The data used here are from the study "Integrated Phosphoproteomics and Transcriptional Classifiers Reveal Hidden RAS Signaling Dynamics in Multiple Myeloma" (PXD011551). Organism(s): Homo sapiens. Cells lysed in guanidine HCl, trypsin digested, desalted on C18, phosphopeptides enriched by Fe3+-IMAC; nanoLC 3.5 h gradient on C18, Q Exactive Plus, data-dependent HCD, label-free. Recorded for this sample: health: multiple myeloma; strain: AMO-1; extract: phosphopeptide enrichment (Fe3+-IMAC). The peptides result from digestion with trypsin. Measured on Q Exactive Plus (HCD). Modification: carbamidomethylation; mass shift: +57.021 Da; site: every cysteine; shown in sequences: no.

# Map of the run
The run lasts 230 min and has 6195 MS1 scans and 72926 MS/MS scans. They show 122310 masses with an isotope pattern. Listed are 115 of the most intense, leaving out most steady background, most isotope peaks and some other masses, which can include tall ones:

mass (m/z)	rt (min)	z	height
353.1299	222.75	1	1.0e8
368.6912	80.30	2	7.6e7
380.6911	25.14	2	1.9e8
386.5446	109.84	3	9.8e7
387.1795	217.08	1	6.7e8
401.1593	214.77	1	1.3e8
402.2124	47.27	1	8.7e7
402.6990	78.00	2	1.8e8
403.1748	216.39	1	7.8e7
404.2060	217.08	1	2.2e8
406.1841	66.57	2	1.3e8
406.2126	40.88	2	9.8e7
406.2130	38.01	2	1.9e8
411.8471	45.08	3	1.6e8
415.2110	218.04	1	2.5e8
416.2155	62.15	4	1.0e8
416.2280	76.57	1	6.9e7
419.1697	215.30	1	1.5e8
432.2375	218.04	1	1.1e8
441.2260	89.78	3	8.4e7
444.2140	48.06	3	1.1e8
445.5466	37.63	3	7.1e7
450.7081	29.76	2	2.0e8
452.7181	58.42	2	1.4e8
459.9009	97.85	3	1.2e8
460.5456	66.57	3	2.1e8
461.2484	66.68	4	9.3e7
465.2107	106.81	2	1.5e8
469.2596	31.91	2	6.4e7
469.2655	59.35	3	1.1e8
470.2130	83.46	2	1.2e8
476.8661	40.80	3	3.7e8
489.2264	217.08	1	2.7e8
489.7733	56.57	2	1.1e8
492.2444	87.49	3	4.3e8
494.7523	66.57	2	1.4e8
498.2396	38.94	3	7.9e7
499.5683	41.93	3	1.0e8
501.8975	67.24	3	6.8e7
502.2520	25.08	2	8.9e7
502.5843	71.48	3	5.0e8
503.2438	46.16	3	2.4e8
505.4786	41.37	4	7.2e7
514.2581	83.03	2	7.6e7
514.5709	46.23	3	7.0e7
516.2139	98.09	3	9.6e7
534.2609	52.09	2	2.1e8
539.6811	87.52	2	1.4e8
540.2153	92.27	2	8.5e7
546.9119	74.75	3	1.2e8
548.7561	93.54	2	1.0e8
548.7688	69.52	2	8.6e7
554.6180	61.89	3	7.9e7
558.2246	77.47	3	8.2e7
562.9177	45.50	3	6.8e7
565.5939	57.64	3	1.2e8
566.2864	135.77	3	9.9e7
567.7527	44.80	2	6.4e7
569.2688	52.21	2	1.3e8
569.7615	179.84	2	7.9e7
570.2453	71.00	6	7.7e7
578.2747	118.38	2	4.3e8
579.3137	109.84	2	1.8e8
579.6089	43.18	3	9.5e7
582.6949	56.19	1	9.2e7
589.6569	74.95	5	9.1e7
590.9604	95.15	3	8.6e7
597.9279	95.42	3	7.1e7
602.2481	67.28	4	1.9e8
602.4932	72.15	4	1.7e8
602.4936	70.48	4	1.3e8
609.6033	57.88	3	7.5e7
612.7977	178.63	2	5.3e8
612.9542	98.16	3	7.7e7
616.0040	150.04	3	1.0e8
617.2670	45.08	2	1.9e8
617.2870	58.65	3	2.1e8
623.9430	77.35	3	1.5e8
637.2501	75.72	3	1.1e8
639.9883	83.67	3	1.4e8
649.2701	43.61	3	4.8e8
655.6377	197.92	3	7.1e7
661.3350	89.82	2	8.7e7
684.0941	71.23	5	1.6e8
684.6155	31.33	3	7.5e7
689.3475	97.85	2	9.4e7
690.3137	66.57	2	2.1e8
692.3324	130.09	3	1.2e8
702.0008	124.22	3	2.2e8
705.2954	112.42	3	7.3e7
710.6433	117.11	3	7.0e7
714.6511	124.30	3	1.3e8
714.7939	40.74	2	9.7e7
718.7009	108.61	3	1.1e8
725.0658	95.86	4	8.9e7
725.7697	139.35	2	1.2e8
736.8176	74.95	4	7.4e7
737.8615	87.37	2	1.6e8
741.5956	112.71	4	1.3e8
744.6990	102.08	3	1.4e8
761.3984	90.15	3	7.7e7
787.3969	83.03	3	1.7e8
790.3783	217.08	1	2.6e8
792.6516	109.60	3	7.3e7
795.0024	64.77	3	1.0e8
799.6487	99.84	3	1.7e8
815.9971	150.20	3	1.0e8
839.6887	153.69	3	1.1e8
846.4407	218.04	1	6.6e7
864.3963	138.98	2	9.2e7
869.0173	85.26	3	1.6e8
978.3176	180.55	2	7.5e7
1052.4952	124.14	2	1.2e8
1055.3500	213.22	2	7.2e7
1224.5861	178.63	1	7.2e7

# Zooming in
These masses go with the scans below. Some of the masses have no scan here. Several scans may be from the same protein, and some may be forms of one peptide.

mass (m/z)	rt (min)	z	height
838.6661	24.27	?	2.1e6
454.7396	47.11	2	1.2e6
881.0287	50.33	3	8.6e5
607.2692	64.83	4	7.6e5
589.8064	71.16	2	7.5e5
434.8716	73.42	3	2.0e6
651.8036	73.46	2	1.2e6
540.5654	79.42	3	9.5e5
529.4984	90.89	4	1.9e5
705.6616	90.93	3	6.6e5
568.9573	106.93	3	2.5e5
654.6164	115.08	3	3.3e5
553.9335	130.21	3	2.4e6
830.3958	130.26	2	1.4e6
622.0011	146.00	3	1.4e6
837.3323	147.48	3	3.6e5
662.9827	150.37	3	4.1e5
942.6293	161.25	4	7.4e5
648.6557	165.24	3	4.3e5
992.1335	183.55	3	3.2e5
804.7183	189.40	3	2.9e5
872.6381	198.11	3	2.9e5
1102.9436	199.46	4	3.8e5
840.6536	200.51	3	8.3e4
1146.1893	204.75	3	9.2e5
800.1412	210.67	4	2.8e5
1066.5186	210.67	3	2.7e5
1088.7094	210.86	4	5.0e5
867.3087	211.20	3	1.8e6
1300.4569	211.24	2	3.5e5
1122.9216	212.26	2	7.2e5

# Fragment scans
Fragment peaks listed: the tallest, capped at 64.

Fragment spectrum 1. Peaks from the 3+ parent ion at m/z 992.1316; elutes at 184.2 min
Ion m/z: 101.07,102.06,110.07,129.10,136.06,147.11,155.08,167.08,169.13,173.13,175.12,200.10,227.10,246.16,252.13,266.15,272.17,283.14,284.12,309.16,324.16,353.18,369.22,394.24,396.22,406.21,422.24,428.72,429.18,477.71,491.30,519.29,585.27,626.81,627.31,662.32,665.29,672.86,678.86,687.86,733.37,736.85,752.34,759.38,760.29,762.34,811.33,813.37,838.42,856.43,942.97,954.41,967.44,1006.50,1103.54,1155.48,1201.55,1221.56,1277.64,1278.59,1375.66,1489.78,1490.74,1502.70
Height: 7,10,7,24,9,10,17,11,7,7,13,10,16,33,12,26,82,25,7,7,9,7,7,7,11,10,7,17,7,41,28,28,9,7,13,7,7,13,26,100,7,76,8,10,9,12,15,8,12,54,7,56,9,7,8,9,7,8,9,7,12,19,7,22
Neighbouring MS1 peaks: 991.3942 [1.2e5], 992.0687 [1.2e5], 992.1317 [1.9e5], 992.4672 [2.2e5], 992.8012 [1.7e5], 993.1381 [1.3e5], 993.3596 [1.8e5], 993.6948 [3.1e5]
Matches:
- MKETIQGTGSWGPEPPGPGIPPAYSS(ph)PR (confidence 80%)
- MKETIQGTGSWGPEPPGPGIPPAYS(ph)SPR (confidence 10%)
Peak annotations (best match):
ion	m/z
imm. Q	101.07
imm. E	102.06
int(GP)	155.08
y1	175.12
int(PE)	227.10
int(PPG)	252.13
int(PPA)	266.15
y2	272.17
int(GPE)	284.12
int(PGPG)	309.16
int(PGPGI)	422.24
y8-H3PO4++	428.72
y7++	429.18
y8++	477.71
int(PPGPGI)	519.29
y6-H3PO4	662.32
y14-H3PO4++	687.86
y14++	736.85
y7-H3PO4	759.38
y8-H3PO4	856.43
y8	954.41
b11-H2O	1201.55
y11	1221.56
y12	1278.59
b14	1502.70

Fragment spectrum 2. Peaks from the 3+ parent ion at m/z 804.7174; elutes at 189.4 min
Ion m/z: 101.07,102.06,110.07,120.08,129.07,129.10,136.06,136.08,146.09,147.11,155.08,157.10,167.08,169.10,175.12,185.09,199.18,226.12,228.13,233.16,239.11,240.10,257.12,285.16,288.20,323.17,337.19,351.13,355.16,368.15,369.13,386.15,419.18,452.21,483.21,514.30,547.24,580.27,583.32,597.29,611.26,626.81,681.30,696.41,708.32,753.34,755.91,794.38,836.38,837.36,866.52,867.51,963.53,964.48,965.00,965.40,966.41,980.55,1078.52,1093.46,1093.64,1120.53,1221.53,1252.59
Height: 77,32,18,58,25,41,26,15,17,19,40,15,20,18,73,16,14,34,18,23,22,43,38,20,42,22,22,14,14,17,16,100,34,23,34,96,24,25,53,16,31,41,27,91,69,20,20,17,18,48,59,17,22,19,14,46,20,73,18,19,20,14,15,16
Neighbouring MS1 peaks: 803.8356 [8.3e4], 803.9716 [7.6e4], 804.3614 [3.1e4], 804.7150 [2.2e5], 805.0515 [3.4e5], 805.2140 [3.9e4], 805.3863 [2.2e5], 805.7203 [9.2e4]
Matches:
- CPQPPQEQQQLNGLIS(ph)PELR (confidence 98%)
Peak annotations:
ion	m/z
imm. Q	101.07
imm. E	102.06
y1	175.12
int(PQ)	226.12
int(LN)	228.13
int(QQ)	257.12
int(LNG)	285.16
y2	288.20
int(PQP)	323.17
int(PQE)	355.16
b3	386.15
int(PPQE)	452.21
b4	483.21
y4	514.30
b5	580.27
y5-H3PO4	583.32
y5	681.30
y6-H3PO4	696.41
b6	708.32
y6	794.38
b7	837.36
y8-H3PO4	866.52
y8	964.48
y17-H3PO4++	965.00
b8	965.40
y9-H3PO4	980.55
y9	1078.52
b9	1093.46
y10-H3PO4	1093.64
b10	1221.53

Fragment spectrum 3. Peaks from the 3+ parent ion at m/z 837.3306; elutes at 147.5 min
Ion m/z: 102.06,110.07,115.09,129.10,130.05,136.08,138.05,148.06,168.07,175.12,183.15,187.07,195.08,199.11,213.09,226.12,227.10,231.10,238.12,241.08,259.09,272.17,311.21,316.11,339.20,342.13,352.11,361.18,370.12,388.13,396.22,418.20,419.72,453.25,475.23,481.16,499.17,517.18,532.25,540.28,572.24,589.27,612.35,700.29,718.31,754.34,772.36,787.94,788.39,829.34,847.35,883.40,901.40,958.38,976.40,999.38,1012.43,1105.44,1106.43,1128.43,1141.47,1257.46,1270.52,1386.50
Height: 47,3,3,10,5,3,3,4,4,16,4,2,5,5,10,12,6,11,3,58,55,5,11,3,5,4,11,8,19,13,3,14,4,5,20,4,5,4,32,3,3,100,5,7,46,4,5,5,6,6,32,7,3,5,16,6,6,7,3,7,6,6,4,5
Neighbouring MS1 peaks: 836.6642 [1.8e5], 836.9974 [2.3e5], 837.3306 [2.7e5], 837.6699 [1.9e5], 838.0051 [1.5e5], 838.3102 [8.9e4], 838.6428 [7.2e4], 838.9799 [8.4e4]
Matches:
- EEEEEEEEDEDEEEEVAAWR (confidence 30%)
Peak annotations:
ion	m/z
a1	102.06
y1	175.12
a2	231.10
b2-H2O	241.08
b2	259.09
b3-H2O	370.12
b3	388.13
b4-H2O	499.17
b4	517.18

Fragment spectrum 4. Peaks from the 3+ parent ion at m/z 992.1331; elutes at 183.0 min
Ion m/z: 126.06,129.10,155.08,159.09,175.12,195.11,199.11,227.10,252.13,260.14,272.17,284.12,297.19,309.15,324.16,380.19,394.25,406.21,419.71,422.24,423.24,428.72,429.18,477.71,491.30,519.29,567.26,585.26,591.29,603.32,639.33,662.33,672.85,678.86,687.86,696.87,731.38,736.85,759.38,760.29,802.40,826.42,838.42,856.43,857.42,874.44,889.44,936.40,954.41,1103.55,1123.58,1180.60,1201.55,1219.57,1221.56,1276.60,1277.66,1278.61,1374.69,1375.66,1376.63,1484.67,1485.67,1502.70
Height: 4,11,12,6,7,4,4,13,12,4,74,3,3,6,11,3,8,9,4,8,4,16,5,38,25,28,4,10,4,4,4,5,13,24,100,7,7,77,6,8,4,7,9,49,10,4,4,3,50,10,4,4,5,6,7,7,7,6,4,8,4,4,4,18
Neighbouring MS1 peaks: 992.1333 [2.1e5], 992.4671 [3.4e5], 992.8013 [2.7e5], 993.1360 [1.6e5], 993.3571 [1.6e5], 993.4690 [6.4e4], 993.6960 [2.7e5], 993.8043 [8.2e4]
Matches:
- MKETIQGTGSWGPEPPGPGIPPAYSS(ph)PR (confidence 90%)
- MKETIQGTGSWGPEPPGPGIPPAYS(ph)SPR (confidence 10%)
Peak annotations (best match):
ion	m/z
int(GP)	155.08
imm. W	159.09
y1	175.12
int(PP)	195.11
int(PE-CO)	199.11
int(PE)	227.10
int(PPG)	252.13
b2	260.14
y2	272.17
int(GPE)	284.12
int(PGPG)	309.15
int(PEP)	324.16
y7-H3PO4++	380.19
int(PPGPG)	406.21
int(PGPGI)	422.24
y8-H3PO4++	428.72
y7++	429.18
y8++	477.71
int(PPGPGI)	519.29
y5-H3PO4	591.29
b5	603.32
y13-H3PO4++	639.33
y6-H3PO4	662.33
y14-H3PO4++	687.86
b6	731.38
y14++	736.85
y7-H3PO4	759.38
y6	760.29
y8-H3PO4	856.43
b8	889.44
y8-H2O	936.40
y8	954.41
y11-H3PO4	1123.58
y12-H3PO4	1180.60
b11-H2O	1201.55
b11	1219.57
y11	1221.56
b12	1276.60
y13-H3PO4	1277.66
y13	1375.66
b14-H2O	1484.67
b14-NH3	1485.67
b14	1502.70

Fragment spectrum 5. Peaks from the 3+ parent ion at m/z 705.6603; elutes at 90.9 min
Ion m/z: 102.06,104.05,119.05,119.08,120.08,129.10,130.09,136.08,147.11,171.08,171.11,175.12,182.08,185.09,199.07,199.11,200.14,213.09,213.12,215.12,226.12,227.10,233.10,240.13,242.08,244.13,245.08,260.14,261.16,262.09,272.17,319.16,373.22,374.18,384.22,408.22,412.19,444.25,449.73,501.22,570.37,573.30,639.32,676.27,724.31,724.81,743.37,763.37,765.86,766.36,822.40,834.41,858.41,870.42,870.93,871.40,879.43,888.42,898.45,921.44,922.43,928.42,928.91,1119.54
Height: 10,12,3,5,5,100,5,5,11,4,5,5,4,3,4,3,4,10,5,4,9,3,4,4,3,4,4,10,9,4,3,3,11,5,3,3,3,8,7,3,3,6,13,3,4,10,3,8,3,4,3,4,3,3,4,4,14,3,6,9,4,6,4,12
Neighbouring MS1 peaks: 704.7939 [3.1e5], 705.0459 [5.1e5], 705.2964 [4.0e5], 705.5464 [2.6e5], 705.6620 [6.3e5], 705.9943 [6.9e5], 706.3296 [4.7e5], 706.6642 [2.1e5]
Matches:
- MKNIGRDT(ph)PTSAGPNSFNK (confidence 99%)
Peak annotations:
ion	m/z
imm. M	104.05
imm. F	120.08
y1-H2O	129.10
y1-NH3	130.09
y1	147.11
int(AGP)	226.12
y2-NH3	244.13
b2	260.14
y2	261.16
b3	374.18
y3	408.22
b8-H3PO4++	449.73
y7	763.37
y15-H3PO4++	765.86
y15-H3PO4++ M+1	766.36
y16-H3PO4++	822.40
y8	834.41
y16++	871.40
y17-H3PO4++	879.43
b8-H3PO4	898.45
y9	921.44
y17++	928.42
y11	1119.54

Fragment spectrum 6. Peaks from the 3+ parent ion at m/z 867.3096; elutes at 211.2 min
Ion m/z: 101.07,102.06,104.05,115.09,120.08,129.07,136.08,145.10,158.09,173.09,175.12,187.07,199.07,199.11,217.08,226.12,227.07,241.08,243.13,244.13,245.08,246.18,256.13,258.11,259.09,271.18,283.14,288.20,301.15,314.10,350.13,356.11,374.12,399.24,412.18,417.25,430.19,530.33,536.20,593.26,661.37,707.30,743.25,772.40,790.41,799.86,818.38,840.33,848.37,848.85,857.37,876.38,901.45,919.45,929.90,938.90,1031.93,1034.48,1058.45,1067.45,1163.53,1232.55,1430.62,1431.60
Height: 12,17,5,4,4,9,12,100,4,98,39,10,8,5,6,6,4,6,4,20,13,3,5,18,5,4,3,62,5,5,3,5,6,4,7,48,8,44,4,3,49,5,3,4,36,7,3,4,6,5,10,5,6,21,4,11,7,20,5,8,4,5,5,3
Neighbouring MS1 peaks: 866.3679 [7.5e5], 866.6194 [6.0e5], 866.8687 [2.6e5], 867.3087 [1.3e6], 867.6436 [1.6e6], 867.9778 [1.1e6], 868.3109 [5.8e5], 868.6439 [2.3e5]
Matches:
- TAAGEYDS(ph)VS(ph)ES(ph)EDEEMLEIR (confidence 95%)
Peak annotations:
ion	m/z
int(AG-CO)	101.07
imm. E	102.06
imm. M	104.05
int(AG)	129.07
imm. Y	136.08
a2	145.10
y1-NH3	158.09
b2	173.09
y1	175.12
int(GE)	187.07
int(ED-CO)	217.08
b3-H2O	226.12
int(ED-H2O)	227.07
int(EE-H2O)	241.08
int(LE)	243.13
b3	244.13
int(ED)	245.08
int(AGE)	258.11
int(EE)	259.09
y2-NH3	271.18
b4-H2O	283.14
y2	288.20
b4	301.15
int(GEY)	350.13
int(EDE-H2O)	356.11
int(EDE)	374.12
y3-H2O	399.24
b5-H2O	412.18
y3	417.25
b5	430.19
y4	530.33
b6	593.26
y5	661.37
y6-H2O	772.40
y6	790.41
b9-H3PO4	876.38
y7-H2O	901.45
y7	919.45
y8	1034.48
y9	1163.53
y10-H3PO4	1232.55

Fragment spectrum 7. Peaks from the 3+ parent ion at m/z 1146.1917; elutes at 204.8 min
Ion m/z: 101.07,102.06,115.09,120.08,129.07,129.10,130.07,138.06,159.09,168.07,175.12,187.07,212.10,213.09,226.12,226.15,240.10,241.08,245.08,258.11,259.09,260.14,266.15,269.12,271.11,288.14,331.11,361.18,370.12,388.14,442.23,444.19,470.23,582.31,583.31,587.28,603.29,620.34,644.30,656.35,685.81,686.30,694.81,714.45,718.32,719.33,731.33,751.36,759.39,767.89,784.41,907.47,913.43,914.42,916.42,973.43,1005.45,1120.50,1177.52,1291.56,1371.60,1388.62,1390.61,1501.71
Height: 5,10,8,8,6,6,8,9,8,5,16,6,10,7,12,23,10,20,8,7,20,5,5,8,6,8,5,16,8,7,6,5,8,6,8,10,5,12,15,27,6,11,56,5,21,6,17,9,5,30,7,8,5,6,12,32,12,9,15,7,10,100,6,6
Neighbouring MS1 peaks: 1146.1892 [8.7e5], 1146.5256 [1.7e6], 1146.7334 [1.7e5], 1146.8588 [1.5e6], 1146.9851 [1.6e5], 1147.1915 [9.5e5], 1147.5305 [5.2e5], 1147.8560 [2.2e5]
Matches:
- WTPKS(ph)PLDPDSGLLSCTLPNGFGGQSGPEGER (confidence 85%)
Peak annotations:
ion	m/z
imm. Q	101.07
imm. E	102.06
imm. F	120.08
imm. W	159.09
y1	175.12
int(EG)	187.07
int(PN)	212.10
int(DP)	213.09
int(PK)	226.15
a2	260.14
int(PNG)	269.12
b2	288.14
y3	361.18
int(PDSGL)	470.23
b5-H3PO4	582.31
int(PDSGLL)	583.31
y5	587.28
int(PKS(ph)PL)	603.29
y6	644.30
y14-H2O++	685.81
y14-NH3++	686.30
y14++	694.81
int(PKS(ph)PLD)	718.32
y7	731.33
y15++	751.36
b8-H3PO4	907.47
y9	916.42
y10	973.43
b8	1005.45
y11	1120.50
y12	1177.52
y13	1291.56
y14-NH3	1371.60
y14	1388.62
y15	1501.71

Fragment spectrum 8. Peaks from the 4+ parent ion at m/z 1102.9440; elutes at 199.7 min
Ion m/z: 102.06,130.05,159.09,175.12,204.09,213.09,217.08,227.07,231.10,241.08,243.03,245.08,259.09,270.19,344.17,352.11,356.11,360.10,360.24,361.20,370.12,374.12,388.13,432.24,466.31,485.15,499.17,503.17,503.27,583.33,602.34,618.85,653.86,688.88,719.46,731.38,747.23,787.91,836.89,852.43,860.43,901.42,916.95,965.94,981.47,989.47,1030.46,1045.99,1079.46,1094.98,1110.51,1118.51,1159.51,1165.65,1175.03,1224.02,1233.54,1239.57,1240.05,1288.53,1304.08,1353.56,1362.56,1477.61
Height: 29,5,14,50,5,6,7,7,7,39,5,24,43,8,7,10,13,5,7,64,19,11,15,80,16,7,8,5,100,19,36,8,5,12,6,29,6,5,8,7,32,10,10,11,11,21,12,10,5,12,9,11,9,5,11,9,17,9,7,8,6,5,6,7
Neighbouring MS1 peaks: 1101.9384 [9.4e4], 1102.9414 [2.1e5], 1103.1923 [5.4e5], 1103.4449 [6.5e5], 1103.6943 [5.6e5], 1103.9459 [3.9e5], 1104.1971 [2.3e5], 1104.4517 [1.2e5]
Matches:
- RLPVPRPSFDAS(ph)AS(ph)EEEEEEEEEEDEDEEEEVAAWR (confidence 99%)
Peak annotations:
ion	m/z
imm. E	102.06
imm. W	159.09
y1	175.12
int(ED-CO)	217.08
int(ED-H2O)	227.07
int(EE-CO)	231.10
int(EE-H2O)	241.08
int(ED)	245.08
int(EE)	259.09
b2	270.19
y2-NH3	344.17
int(EED-H2O)	356.11
int(DED)	360.10
b6++	360.24
y2	361.20
int(EEE-H2O)	370.12
int(EED)	374.12
int(EEE)	388.13
y3	432.24
b4	466.31
y4	503.27
b10++	583.33
y5	602.34
b11++	618.85
b13-H3PO4++	688.88
b6	719.46
y6	731.38
b15-H3PO4++	836.89
y7	860.43
b16-H3PO4++	901.42
b17-H3PO4++	965.94
y8	989.47
b18-H3PO4++	1030.46
b19-H3PO4++	1094.98
y9	1118.51
b20-H3PO4++	1159.51
b10	1165.65
b21-H3PO4++	1224.02
y10	1233.54
b22-H3PO4++	1288.53
y12	1477.61

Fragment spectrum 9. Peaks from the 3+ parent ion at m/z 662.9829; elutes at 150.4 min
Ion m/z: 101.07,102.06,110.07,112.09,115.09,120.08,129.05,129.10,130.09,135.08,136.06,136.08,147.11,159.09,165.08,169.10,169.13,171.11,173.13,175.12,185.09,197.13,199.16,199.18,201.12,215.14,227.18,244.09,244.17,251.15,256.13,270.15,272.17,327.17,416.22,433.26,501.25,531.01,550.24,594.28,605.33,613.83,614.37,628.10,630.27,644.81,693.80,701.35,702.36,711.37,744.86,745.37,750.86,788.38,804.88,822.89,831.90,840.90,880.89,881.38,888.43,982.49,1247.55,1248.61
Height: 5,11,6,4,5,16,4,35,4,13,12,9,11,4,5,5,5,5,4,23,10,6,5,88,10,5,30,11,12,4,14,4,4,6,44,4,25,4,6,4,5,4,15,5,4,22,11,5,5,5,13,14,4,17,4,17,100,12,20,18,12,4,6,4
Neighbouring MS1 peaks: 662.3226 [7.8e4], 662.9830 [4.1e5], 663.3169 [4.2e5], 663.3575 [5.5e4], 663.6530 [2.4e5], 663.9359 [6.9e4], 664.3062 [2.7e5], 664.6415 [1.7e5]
Matches:
- LLSSSLTADCSLRS(ph)PSGR (confidence 85%)
- LLSSSLTADCS(ph)LRSPSGR (confidence 10%)
Peak annotations (best match):
ion	m/z
imm. R-NH3	112.09
int(LS-CO)	173.13
y1	175.12
int(PS)	185.09
int(LT-H2O)	197.13
a2	199.18
int(LS)	201.12
int(LT)	215.14
b2	227.18
y4	416.22
y9-H3PO4++	501.25
y9++	550.24
y11-H3PO4++	594.28
y12-H3PO4++	644.81
y12++	693.80
y13-H3PO4++	701.35
y15-H3PO4++	788.38
y16-H3PO4++	831.90
y16++	880.89
y17-H3PO4++	888.43
b12	1248.61

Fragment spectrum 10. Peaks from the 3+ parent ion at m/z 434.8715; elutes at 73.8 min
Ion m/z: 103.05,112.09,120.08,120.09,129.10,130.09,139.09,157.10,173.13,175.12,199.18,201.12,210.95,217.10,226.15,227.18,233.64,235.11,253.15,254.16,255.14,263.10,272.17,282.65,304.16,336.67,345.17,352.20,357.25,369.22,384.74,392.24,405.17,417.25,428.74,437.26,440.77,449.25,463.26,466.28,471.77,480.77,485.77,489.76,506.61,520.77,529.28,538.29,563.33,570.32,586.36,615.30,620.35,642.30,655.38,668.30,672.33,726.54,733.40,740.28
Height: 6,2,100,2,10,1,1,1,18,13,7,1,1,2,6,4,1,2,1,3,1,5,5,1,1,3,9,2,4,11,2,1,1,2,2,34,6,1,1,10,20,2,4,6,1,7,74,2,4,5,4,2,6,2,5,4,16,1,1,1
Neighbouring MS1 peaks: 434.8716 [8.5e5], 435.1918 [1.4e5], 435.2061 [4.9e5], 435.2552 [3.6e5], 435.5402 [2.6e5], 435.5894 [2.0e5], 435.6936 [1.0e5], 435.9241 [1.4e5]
Matches:
- FDS(ph)PRGPPPPR (confidence 99%)
Peak annotations:
ion	m/z
imm. R-NH3	112.09
imm. F	120.08
y1	175.12
y4++	233.64
a2	235.11
y2-H2O	254.16
y2-NH3	255.14
b2	263.10
y2	272.17
y3-NH3	352.20
y3	369.22
y8-NH3++	428.74
y8++	437.26
y4-NH3	449.25
y4	466.28
y9-H3PO4++	471.77
y10-H3PO4++	529.28
y5	563.33
y6	620.35
b6-H3PO4	642.30
b6	740.28

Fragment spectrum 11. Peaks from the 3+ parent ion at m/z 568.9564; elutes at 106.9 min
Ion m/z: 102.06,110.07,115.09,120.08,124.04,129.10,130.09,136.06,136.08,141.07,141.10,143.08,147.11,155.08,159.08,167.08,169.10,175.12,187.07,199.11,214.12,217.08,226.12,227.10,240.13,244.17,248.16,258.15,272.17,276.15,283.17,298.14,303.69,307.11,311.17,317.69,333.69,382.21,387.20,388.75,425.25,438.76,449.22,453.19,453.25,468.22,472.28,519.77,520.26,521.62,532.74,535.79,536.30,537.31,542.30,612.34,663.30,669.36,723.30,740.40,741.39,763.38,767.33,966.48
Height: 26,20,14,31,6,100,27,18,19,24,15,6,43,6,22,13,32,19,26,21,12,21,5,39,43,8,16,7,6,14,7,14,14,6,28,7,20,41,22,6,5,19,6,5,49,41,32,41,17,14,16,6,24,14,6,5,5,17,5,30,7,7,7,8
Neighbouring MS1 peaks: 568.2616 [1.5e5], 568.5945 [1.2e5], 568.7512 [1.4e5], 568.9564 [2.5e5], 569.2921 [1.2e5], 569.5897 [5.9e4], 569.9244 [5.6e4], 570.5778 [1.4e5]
Matches:
- TPRIS(ph)PPIKEEETK (confidence 85%)
Peak annotations:
ion	m/z
imm. E	102.06
y1-H2O	129.10
y1-NH3	130.09
y1	147.11
b2	199.11
y2	248.16
b6-H3PO4++	317.69
b9++	535.79
precursor-H3PO4+++	536.30
b5-H3PO4	537.31
y6	763.38

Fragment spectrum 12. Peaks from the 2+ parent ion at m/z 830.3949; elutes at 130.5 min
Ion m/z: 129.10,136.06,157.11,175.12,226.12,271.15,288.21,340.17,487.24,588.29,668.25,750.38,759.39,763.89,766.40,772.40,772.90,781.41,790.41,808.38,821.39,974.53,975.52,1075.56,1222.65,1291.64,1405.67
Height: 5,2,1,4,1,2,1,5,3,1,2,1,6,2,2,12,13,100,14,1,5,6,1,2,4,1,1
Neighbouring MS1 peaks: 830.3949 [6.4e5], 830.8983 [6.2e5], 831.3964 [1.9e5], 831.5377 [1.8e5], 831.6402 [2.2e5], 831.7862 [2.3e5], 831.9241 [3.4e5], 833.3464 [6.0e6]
Matches:
- RNS(ph)FTPLSSSNTIR (confidence 90%)
Peak annotations:
ion	m/z
y1	175.12
b2	271.15
y2	288.21
b3-H3PO4	340.17
b4-H3PO4	487.24
b5-H3PO4	588.29
b5-H2O	668.25
precursor-H3PO4++	781.41
precursor-H2O++	821.39
y9	974.53
y10	1075.56
y11	1222.65
y12-H3PO4	1291.64

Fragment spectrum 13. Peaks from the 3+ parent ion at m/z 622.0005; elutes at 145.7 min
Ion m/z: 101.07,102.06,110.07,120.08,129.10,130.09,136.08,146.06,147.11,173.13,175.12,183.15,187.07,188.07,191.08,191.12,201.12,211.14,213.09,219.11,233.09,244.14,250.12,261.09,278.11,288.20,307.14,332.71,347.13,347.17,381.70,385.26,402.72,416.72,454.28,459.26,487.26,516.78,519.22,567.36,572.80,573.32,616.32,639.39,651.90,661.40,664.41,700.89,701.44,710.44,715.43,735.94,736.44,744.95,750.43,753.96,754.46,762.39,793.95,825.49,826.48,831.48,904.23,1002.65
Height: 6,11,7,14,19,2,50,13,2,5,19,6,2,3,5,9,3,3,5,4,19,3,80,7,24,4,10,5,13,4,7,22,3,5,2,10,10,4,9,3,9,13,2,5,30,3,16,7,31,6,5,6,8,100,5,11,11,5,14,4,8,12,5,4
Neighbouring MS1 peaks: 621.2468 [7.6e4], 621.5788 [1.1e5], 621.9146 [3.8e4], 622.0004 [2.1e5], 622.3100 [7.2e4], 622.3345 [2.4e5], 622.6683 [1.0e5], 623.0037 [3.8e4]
Matches:
- NYSVGSRPLKPLS(ph)PLR (confidence 99%)
Peak annotations:
ion	m/z
imm. Y	136.08
y1	175.12
int(PL-CO)	183.15
int(PL)	211.14
a2	250.12
b2-NH3	261.09
b2	278.11
y2	288.20
y6-H3PO4++	332.71
b3-H2O	347.13
y6++	381.70
y3	385.26
y4-H3PO4	454.28
y5-H3PO4	567.36
precursor-NH3+++	616.32
y12-H3PO4++	651.90
y6-H3PO4	664.41
y12++	700.89
y13-H3PO4++	701.44
y14-H3PO4++	744.95
y13++	750.43
y6	762.39
y14++	793.95
y15-H3PO4++	826.48
y9-H3PO4	1002.65

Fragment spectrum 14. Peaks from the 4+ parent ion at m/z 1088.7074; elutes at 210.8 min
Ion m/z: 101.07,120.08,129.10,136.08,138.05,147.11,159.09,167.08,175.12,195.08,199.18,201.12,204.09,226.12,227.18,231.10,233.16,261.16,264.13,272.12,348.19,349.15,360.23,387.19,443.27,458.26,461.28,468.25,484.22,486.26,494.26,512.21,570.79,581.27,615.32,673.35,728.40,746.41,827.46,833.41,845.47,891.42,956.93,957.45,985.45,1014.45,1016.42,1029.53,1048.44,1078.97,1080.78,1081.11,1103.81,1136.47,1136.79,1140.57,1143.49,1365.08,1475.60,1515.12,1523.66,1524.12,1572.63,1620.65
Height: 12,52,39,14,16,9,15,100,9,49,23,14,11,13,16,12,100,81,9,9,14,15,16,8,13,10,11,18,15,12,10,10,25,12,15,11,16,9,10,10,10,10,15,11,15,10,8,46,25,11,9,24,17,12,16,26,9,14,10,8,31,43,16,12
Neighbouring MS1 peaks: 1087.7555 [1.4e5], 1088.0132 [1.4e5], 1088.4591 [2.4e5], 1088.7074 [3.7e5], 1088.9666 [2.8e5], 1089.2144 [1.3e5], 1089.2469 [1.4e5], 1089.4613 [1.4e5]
Matches:
- FIVTLDGVPS(ph)PPGYMS(ph)DQEEDMCFEGMKPVNQTAASNK at M+2 (confidence 60%)
- FIVTLDGVPS(ph)PPGYMS(ph)DQ(deam)EEDMCFEGMKPVNQTAASNK at M+1 (confidence 25%)
- FIVTLDGVPS(ph)PPGY(ph)MSDQEEDMCFEGMKPVNQTAASNK at M+2 (confidence 10%)
Peak annotations (best match):
ion	m/z
imm. Q	101.07
imm. F	120.08
y1-H2O	129.10
imm. Y	136.08
y1	147.11
int(VT)	201.12
a2	233.16
b2	261.16
int(DGV)	272.12
y3	348.19
b3	360.23
b4-H2O	443.27
b4	461.28
y13++	673.35
b7-H2O	728.40
b7	746.41
b8-H2O	827.46
y8	833.41
b8	845.47
y16++	891.42
y17++	956.93
y18++	1014.45
y10	1029.53
y19++	1078.97
y28+++	1081.11
y29+++	1136.79
y20++	1143.49
y24-H3PO4++	1365.08
y26-H2O++	1515.12
y27-H3PO4++	1523.66
y26++	1524.12
y27++	1572.63

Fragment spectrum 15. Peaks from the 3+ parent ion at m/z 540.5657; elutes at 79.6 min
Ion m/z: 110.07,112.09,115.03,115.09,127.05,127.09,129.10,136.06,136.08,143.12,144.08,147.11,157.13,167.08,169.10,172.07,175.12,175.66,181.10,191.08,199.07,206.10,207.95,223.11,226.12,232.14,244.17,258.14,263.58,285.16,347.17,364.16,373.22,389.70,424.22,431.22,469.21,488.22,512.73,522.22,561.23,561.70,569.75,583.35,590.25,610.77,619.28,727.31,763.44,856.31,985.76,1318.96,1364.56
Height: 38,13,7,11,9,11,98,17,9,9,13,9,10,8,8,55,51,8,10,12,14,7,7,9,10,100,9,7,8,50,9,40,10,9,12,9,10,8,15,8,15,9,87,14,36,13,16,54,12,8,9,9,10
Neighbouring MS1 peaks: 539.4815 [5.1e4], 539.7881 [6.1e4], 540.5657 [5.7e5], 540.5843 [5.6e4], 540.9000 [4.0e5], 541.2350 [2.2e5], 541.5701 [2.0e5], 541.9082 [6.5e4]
Matches:
- NGLVNS(ph)EVHNEDGR (confidence 99%)
Peak annotations:
ion	m/z
imm. H	110.07
imm. R-NH3	112.09
a2	144.08
b2	172.07
y1	175.12
y2	232.14
b3	285.16
y3	347.17
y6++	364.16
y8-H2O++	469.21
y9-H3PO4++	512.73
y9++	561.70
y10-H3PO4++	569.75
y5	590.25
y11-H3PO4++	619.28
y6	727.31

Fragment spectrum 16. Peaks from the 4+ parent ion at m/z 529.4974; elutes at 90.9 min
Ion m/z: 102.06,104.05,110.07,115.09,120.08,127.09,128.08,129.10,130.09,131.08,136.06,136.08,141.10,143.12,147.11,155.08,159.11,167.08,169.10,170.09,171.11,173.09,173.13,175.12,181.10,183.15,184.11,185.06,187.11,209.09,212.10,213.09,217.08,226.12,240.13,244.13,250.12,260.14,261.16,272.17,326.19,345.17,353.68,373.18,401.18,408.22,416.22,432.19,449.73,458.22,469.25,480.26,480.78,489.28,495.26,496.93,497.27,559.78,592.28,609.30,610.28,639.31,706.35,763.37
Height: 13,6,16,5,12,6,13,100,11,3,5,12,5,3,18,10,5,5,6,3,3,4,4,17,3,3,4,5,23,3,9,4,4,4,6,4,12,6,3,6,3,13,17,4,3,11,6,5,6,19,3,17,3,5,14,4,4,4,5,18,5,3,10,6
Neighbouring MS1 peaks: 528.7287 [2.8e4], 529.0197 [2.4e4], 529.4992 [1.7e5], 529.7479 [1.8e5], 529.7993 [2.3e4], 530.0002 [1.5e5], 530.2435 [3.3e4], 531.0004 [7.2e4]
The same neutral mass as scan 5, at another charge and at about the same time. Recurring here: that scan's b2, y1, y2, y3 and y7.
Matches:
- MKNIGRDT(ph)PTSAGPNSFNK (confidence 90%)
- MKNIGRDTPTS(ph)AGPNSFNK (confidence 5%)
Peak annotations (best match):
ion	m/z
imm. M	104.05
imm. F	120.08
y1-H2O	129.10
y1-NH3	130.09
y2++	131.08
y1	147.11
int(AGP)	226.12
y2-NH3	244.13
b2	260.14
y2	261.16
y6-NH3++	345.17
y6++	353.68
y7-H2O++	373.18
y3	408.22
y4	495.26
y5-NH3	592.28
y5	609.30
y6	706.35
y7	763.37

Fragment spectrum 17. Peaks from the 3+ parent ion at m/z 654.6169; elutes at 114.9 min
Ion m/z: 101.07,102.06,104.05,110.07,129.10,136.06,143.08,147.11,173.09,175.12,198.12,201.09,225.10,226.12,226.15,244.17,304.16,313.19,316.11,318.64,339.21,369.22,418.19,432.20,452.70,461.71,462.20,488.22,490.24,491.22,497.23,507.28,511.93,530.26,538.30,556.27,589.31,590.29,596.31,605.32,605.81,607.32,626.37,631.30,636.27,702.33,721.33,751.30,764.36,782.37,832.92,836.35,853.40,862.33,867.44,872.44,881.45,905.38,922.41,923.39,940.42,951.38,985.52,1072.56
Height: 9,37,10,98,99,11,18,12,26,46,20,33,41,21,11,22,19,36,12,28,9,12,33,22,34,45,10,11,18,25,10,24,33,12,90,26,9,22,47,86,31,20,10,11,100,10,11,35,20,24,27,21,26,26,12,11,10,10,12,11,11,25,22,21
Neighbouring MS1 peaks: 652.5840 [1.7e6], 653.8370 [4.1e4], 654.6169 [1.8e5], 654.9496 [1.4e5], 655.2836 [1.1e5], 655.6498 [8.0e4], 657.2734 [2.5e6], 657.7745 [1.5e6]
Matches:
- QLEHVMDSAAEDPQS(ph)PK (confidence 99%)
Peak annotations:
ion	m/z
a1	101.07
imm. E	102.06
imm. M	104.05
imm. H	110.07
y1-H2O	129.10
int(AA)	143.08
y1	147.11
int(AE-CO)	173.09
int(PQ-CO)	198.12
int(AE)	201.09
int(PQ)	226.12
y2-H2O	226.15
y2	244.17
b5++	304.16
y3-H3PO4	313.19
int(AED)	316.11
y5++	318.64
b7-H2O++	418.19
b8-H2O++	461.71
b8-NH3++	462.20
b4-H2O	490.24
b4-NH3	491.22
b9-H2O++	497.23
y5-H3PO4	538.30
b5-H2O	589.31
b5-NH3	590.29
b5	607.32
y5	636.27
b6-NH3	721.33
y6	751.30
y7-H3PO4	782.37
b7-NH3	836.35
b7	853.40
y7-H2O	862.33
b8-H2O	922.41
b8-NH3	923.39
b8	940.42
y8	951.38

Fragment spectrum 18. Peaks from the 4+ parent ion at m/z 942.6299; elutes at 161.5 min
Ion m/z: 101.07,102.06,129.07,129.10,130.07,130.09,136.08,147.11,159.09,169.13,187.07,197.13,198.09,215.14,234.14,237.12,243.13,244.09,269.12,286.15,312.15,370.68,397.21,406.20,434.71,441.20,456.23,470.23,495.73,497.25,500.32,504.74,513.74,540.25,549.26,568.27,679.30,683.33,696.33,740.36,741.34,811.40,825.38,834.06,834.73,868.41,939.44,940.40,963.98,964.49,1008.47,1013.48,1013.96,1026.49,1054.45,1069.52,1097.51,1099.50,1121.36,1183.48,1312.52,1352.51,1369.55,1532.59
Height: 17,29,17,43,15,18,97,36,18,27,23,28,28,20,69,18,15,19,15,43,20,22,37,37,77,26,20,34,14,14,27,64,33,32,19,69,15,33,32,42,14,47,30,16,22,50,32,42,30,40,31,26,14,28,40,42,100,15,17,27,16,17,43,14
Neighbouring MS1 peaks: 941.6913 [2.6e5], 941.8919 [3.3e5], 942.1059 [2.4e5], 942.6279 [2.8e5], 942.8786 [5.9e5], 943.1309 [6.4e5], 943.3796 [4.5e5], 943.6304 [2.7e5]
Matches:
- REPGGWGAGASAPVEDDS(ph)DAETYGEENDEQGNYSK (confidence 75%)
- REPGGWGAGASAPVEDDSDAET(ph)YGEENDEQGNYSK (confidence 20%)
Peak annotations (best match):
ion	m/z
imm. Q	101.07
imm. E	102.06
int(GA)	129.07
y1-H2O	129.10
y1-NH3	130.09
imm. Y	136.08
y1	147.11
imm. W	159.09
int(PV-CO)	169.13
int(DA)	187.07
int(PV)	197.13
y2	234.14
int(EN)	244.09
b2-NH3	269.12
b2	286.15
b7++	370.68
y3	397.21
b8++	406.20
b9++	434.71
int(PVED)	441.20
b10++	470.23
b5	497.25
b11-H2O++	504.74
b11++	513.74
b12-H2O++	540.25
b12++	549.26
y5	568.27
y6-NH3	679.30
b6	683.33
y6	696.33
y7	825.38
b9	868.41
b10	939.44
y8	940.40
b11-H2O	1008.47
b11	1026.49
y9	1054.45
a12	1069.52
b12	1097.51
y10	1183.48
y11	1312.52
y12-NH3	1352.51
y12	1369.55

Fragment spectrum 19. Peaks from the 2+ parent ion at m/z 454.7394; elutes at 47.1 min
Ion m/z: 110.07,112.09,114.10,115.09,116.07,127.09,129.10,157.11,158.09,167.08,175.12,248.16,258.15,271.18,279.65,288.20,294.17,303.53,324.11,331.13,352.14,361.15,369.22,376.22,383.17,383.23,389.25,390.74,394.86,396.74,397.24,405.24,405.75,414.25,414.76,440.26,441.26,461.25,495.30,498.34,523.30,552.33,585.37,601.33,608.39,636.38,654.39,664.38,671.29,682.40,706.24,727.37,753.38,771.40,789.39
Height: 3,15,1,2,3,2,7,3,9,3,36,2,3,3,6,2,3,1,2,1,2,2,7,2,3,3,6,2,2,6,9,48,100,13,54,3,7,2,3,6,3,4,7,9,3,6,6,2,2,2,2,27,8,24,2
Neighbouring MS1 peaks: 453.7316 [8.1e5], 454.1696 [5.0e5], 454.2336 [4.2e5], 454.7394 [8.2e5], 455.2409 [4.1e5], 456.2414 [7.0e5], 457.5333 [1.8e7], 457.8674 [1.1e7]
Matches:
- RS(ph)SPLLR (confidence 98%)
Peak annotations:
ion	m/z
imm. R-NH3	112.09
y1-H2O	157.11
y1-NH3	158.09
y1	175.12
y2-NH3	271.18
y2	288.20
b2	324.11
precursor-H3PO4++	405.75
y4	498.34
b5-H3PO4	523.30
y5	585.37
b6-H3PO4	636.38
y6-H3PO4	654.39

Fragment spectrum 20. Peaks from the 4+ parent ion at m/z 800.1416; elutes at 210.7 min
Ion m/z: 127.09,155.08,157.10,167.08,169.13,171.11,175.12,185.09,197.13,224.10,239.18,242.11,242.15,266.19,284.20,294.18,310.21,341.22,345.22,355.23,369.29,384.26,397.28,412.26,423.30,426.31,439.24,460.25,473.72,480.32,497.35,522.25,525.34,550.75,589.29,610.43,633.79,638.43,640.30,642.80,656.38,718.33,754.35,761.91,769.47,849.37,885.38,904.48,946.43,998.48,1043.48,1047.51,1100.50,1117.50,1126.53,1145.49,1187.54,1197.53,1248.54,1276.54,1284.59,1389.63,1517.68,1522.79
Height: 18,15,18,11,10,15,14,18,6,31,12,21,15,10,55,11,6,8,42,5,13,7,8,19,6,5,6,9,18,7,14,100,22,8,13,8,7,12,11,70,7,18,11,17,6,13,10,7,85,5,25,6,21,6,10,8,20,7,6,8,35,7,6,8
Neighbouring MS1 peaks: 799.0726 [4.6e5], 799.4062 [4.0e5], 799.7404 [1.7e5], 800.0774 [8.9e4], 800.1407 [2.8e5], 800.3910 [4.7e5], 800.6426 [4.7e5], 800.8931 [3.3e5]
Matches:
- LGLLGALMAEDGVRGS(ph)PPVPSGPPMEEDGLR (confidence 99%)
Peak annotations:
ion	m/z
int(GP-CO)	127.09
int(GP)	155.08
int(GV)	157.10
int(PS-H2O)	167.08
int(PV-CO)	169.13
b2	171.11
y1	175.12
int(PS)	185.09
int(PV)	197.13
int(PSG-H2O)	224.10
int(PSG)	242.11
int(LGA)	242.15
b3-H2O	266.19
b3	284.20
int(PPV)	294.18
int(GLLG)	341.22
y3	345.22
int(LLGA)	355.23
a4	369.29
b4	397.28
y4	460.25
y8++	473.72
a6	497.35
y9++	522.25
b6	525.34
y10++	550.75
y5	589.29
a7	610.43
y12-H2O++	633.79
b7	638.43
y12++	642.80
y6	718.33
b16-H3PO4++	761.91
b8	769.47
y7	849.37
y8	946.43
y9	1043.48
y10	1100.50
y11	1187.54
y12	1284.59
b16-H3PO4	1522.79

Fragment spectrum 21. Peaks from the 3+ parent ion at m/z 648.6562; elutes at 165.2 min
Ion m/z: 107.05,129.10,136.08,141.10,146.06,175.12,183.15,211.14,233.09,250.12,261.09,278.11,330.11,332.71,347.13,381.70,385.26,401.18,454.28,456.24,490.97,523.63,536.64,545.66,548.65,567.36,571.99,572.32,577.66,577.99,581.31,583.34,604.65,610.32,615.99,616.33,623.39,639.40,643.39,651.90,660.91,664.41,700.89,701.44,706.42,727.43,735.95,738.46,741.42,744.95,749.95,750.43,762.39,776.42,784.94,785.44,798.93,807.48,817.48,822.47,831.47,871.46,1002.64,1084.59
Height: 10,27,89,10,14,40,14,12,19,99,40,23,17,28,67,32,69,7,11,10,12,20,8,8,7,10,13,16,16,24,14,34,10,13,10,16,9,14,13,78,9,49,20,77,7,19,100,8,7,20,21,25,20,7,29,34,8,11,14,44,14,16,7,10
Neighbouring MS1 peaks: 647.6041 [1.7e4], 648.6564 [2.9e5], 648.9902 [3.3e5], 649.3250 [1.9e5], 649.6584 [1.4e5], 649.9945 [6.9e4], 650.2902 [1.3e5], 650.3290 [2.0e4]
Relative to scan 13, this peptide measures about 79.97 Da heavier. Recurring here: that scan's b2, y1, y3, y6, y6++, y12++ and y13++.
Matches:
- NYS(ph)VGSRPLKPLS(ph)PLR (confidence 99%)
Peak annotations:
ion	m/z
imm. Y	136.08
y1	175.12
int(PL-CO)	183.15
int(PL)	211.14
a2	250.12
b2-NH3	261.09
b2	278.11
y6-H3PO4++	332.71
b3-H3PO4	347.13
y6++	381.70
y3	385.26
y4-H3PO4	454.28
y5-H3PO4	567.36
precursor-H3PO4+++	615.99
precursor-H3PO4+++ M+1	616.33
y11-H3PO4++	623.39
y12-H3PO4++	651.90
y6-H3PO4	664.41
y12++	700.89
y13-H3PO4++	701.44
y13-H2O++	741.42
y13++	750.43
y6	762.39
y14-H3PO4++	784.94
y14-H3PO4++ M+1	785.44
y9-H3PO4	1002.64
b10-H3PO4	1084.59

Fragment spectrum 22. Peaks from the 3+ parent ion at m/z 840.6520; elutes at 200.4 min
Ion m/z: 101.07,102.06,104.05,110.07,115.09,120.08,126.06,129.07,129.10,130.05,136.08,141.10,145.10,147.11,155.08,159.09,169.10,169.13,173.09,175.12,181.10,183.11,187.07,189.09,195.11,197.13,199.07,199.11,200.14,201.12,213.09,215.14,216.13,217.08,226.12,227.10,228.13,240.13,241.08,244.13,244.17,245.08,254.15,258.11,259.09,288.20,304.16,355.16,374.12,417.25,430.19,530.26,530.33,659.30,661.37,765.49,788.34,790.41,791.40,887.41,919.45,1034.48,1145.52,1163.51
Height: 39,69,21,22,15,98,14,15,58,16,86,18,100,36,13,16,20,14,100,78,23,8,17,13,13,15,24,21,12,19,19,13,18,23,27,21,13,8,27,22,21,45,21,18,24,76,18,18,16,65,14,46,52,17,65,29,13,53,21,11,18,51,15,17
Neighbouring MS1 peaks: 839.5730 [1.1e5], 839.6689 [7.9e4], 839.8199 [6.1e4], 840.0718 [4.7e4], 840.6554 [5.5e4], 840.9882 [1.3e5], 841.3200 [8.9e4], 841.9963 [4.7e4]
Matches:
- TAAGEYDS(ph)VS(ph)ESEDEEMLEIR (confidence 35%)
- TAAGEYDSVS(ph)ES(ph)EDEEMLEIR (confidence 25%)
- TAAGEYDS(ph)VSES(ph)EDEEMLEIR (confidence 25%)
Peak annotations (best match):
ion	m/z
int(AG-CO)	101.07
imm. E	102.06
imm. M	104.05
int(AG)	129.07
imm. Y	136.08
a2	145.10
b2-H2O	155.08
b2	173.09
y1	175.12
int(GE)	187.07
int(ES-CO)	189.09
int(ES-H2O)	199.07
a3	216.13
int(ES)	217.08
b3-H2O	226.12
int(EE-H2O)	241.08
b3	244.13
int(ED)	245.08
int(AGE)	258.11
int(EE)	259.09
y2	288.20
int(EDE)	374.12
y3	417.25
b5	430.19
y4	530.33
y5	661.37
y6	790.41
y7	919.45
y8	1034.48
y9-H2O	1145.52
y9	1163.51

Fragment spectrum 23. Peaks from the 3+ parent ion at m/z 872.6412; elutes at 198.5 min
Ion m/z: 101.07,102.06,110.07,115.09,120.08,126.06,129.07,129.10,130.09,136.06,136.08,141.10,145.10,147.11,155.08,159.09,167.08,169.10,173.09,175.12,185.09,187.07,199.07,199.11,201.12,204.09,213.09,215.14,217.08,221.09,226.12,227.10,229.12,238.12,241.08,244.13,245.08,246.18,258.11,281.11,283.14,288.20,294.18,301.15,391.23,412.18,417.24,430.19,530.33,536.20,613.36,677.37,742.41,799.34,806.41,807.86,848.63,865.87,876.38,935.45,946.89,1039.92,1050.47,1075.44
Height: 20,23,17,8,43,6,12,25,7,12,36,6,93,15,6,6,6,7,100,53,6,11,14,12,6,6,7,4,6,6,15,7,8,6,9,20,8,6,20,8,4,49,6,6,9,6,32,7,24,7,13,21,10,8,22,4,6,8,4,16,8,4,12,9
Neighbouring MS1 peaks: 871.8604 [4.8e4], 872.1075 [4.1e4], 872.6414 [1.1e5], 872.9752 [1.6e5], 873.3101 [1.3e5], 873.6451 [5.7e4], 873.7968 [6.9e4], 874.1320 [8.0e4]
Relative to scan 6, the neutral mass is about 15.99 Da heavier. The peaks in common include scan 6's b2, b3, b4, b5, y1, y2, y3 and y4. Shifted by that mass: scan 6's y5 to 677.37, y6 to 806.41, y7 to 935.45, y8 to 1050.47.
Matches:
- TAAGEYDS(ph)VS(ph)ES(ph)EDEEM(ox)LEIR (confidence 85%)
Peak annotations:
ion	m/z
int(AG-CO)	101.07
imm. E	102.06
int(AG)	129.07
imm. Y	136.08
a2	145.10
b2-H2O	155.08
b2	173.09
y1	175.12
int(GE)	187.07
int(ED-CO)	217.08
b3-H2O	226.12
b3	244.13
int(ED)	245.08
int(AGE)	258.11
b4-H2O	283.14
y2	288.20
b4	301.15
b5-H2O	412.18
y3	417.24
b5	430.19
y4	530.33
y5	677.37
y6-CH4SO	742.41
y6	806.41
b9-H3PO4	876.38
y7	935.45
y8	1050.47

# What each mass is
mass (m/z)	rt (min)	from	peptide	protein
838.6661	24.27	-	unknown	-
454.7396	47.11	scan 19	RS(ph)SPLLR	HDAC9 (or a close relative)
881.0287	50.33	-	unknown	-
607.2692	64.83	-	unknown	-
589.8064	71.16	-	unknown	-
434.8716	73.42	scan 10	FDS(ph)PRGPPPPR	SENP3
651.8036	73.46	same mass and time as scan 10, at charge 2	FDS(ph)PRGPPPPR	SENP3
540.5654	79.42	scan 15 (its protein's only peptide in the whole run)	NGLVNS(ph)EVHNEDGR	TMEM106B (rests on one peptide)
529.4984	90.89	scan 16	MKNIGRDT(ph)PTSAGPNSFNK (site uncertain)	PCNP
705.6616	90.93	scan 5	MKNIGRDT(ph)PTSAGPNSFNK	PCNP
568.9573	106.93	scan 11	TPRIS(ph)PPIKEEETK	ZC3H14
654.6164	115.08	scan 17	QLEHVMDSAAEDPQS(ph)PK	KIF15
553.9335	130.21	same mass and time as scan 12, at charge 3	RNS(ph)FTPLSSSNTIR	PFKFB2
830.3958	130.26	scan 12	RNS(ph)FTPLSSSNTIR	PFKFB2
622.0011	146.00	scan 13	NYSVGSRPLKPLS(ph)PLR	PFKFB2
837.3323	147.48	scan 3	EEEEEEEEDEDEEEEVAAWR (only a guess)	SENP3, if the peptide is right
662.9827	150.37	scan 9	LLSSSLTADCSLRS(ph)PSGR (site uncertain)	NAA30
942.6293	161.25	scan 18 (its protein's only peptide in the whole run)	REPGGWGAGASAPVEDDS(ph)DAETYGEENDEQGNYSK (site uncertain)	AVEN (rests on one peptide)
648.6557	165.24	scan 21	NYS(ph)VGSRPLKPLS(ph)PLR	PFKFB2
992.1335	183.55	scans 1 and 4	MKETIQGTGSWGPEPPGPGIPPAYSS(ph)PR (site uncertain)	SENP3
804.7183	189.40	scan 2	CPQPPQEQQQLNGLIS(ph)PELR	NAA30
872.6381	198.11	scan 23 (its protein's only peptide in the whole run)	TAAGEYDS(ph)VS(ph)ES(ph)EDEEM(ox)LEIR	GTPBP4 (rests on one peptide)
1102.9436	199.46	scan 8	RLPVPRPSFDAS(ph)AS(ph)EEEEEEEEEEDEDEEEEVAAWR	SENP3
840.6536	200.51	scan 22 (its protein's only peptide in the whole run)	TAAGEYDS(ph)VS(ph)ESEDEEMLEIR (site uncertain)	GTPBP4 (rests on one peptide)
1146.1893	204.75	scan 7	WTPKS(ph)PLDPDSGLLSCTLPNGFGGQSGPEGER	SENP3
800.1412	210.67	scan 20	LGLLGALMAEDGVRGS(ph)PPVPSGPPMEEDGLR	SENP3
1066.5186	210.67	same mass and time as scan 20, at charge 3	LGLLGALMAEDGVRGS(ph)PPVPSGPPMEEDGLR	SENP3
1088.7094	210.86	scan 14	FIVTLDGVPS(ph)PPGYMS(ph)DQEEDMCFEGMKPVNQTAASNK at M+2 (modification uncertain)	ZC3H14
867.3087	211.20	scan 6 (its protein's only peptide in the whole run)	TAAGEYDS(ph)VS(ph)ES(ph)EDEEMLEIR	GTPBP4 (rests on one peptide)
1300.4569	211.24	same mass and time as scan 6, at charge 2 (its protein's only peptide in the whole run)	TAAGEYDS(ph)VS(ph)ES(ph)EDEEMLEIR	GTPBP4 (rests on one peptide)
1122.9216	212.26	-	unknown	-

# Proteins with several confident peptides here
- Scans 1, 4, 7, 8, 10 and 20: 5 peptides of Sentrin-specific protease 3 (SENP3, Q9H4L4). These scans cover residues 1-28, 62-97 and 186-259 of its 574 residues. Scan 3 may belong here too.
- Scans 2 and 9: 2 peptides of N-alpha-acetyltransferase 30 (NAA30, Q147X3). These scans cover residues 74-93 and 186-203 of its 362 residues.
- Scans 11 and 14: 2 peptides of Zinc finger CCCH domain-containing protein 14 (ZC3H14, Q6PJT7). These scans cover residues 405-418 and 518-555 of its 736 residues.
- Scans 12, 13 and 21: 2 peptides of 6-phosphofructo-2-kinase/fructose-2,6-bisphosphatase 2 (PFKFB2, O60825). These scans cover residues 464-477 and 481-496 of its 505 residues.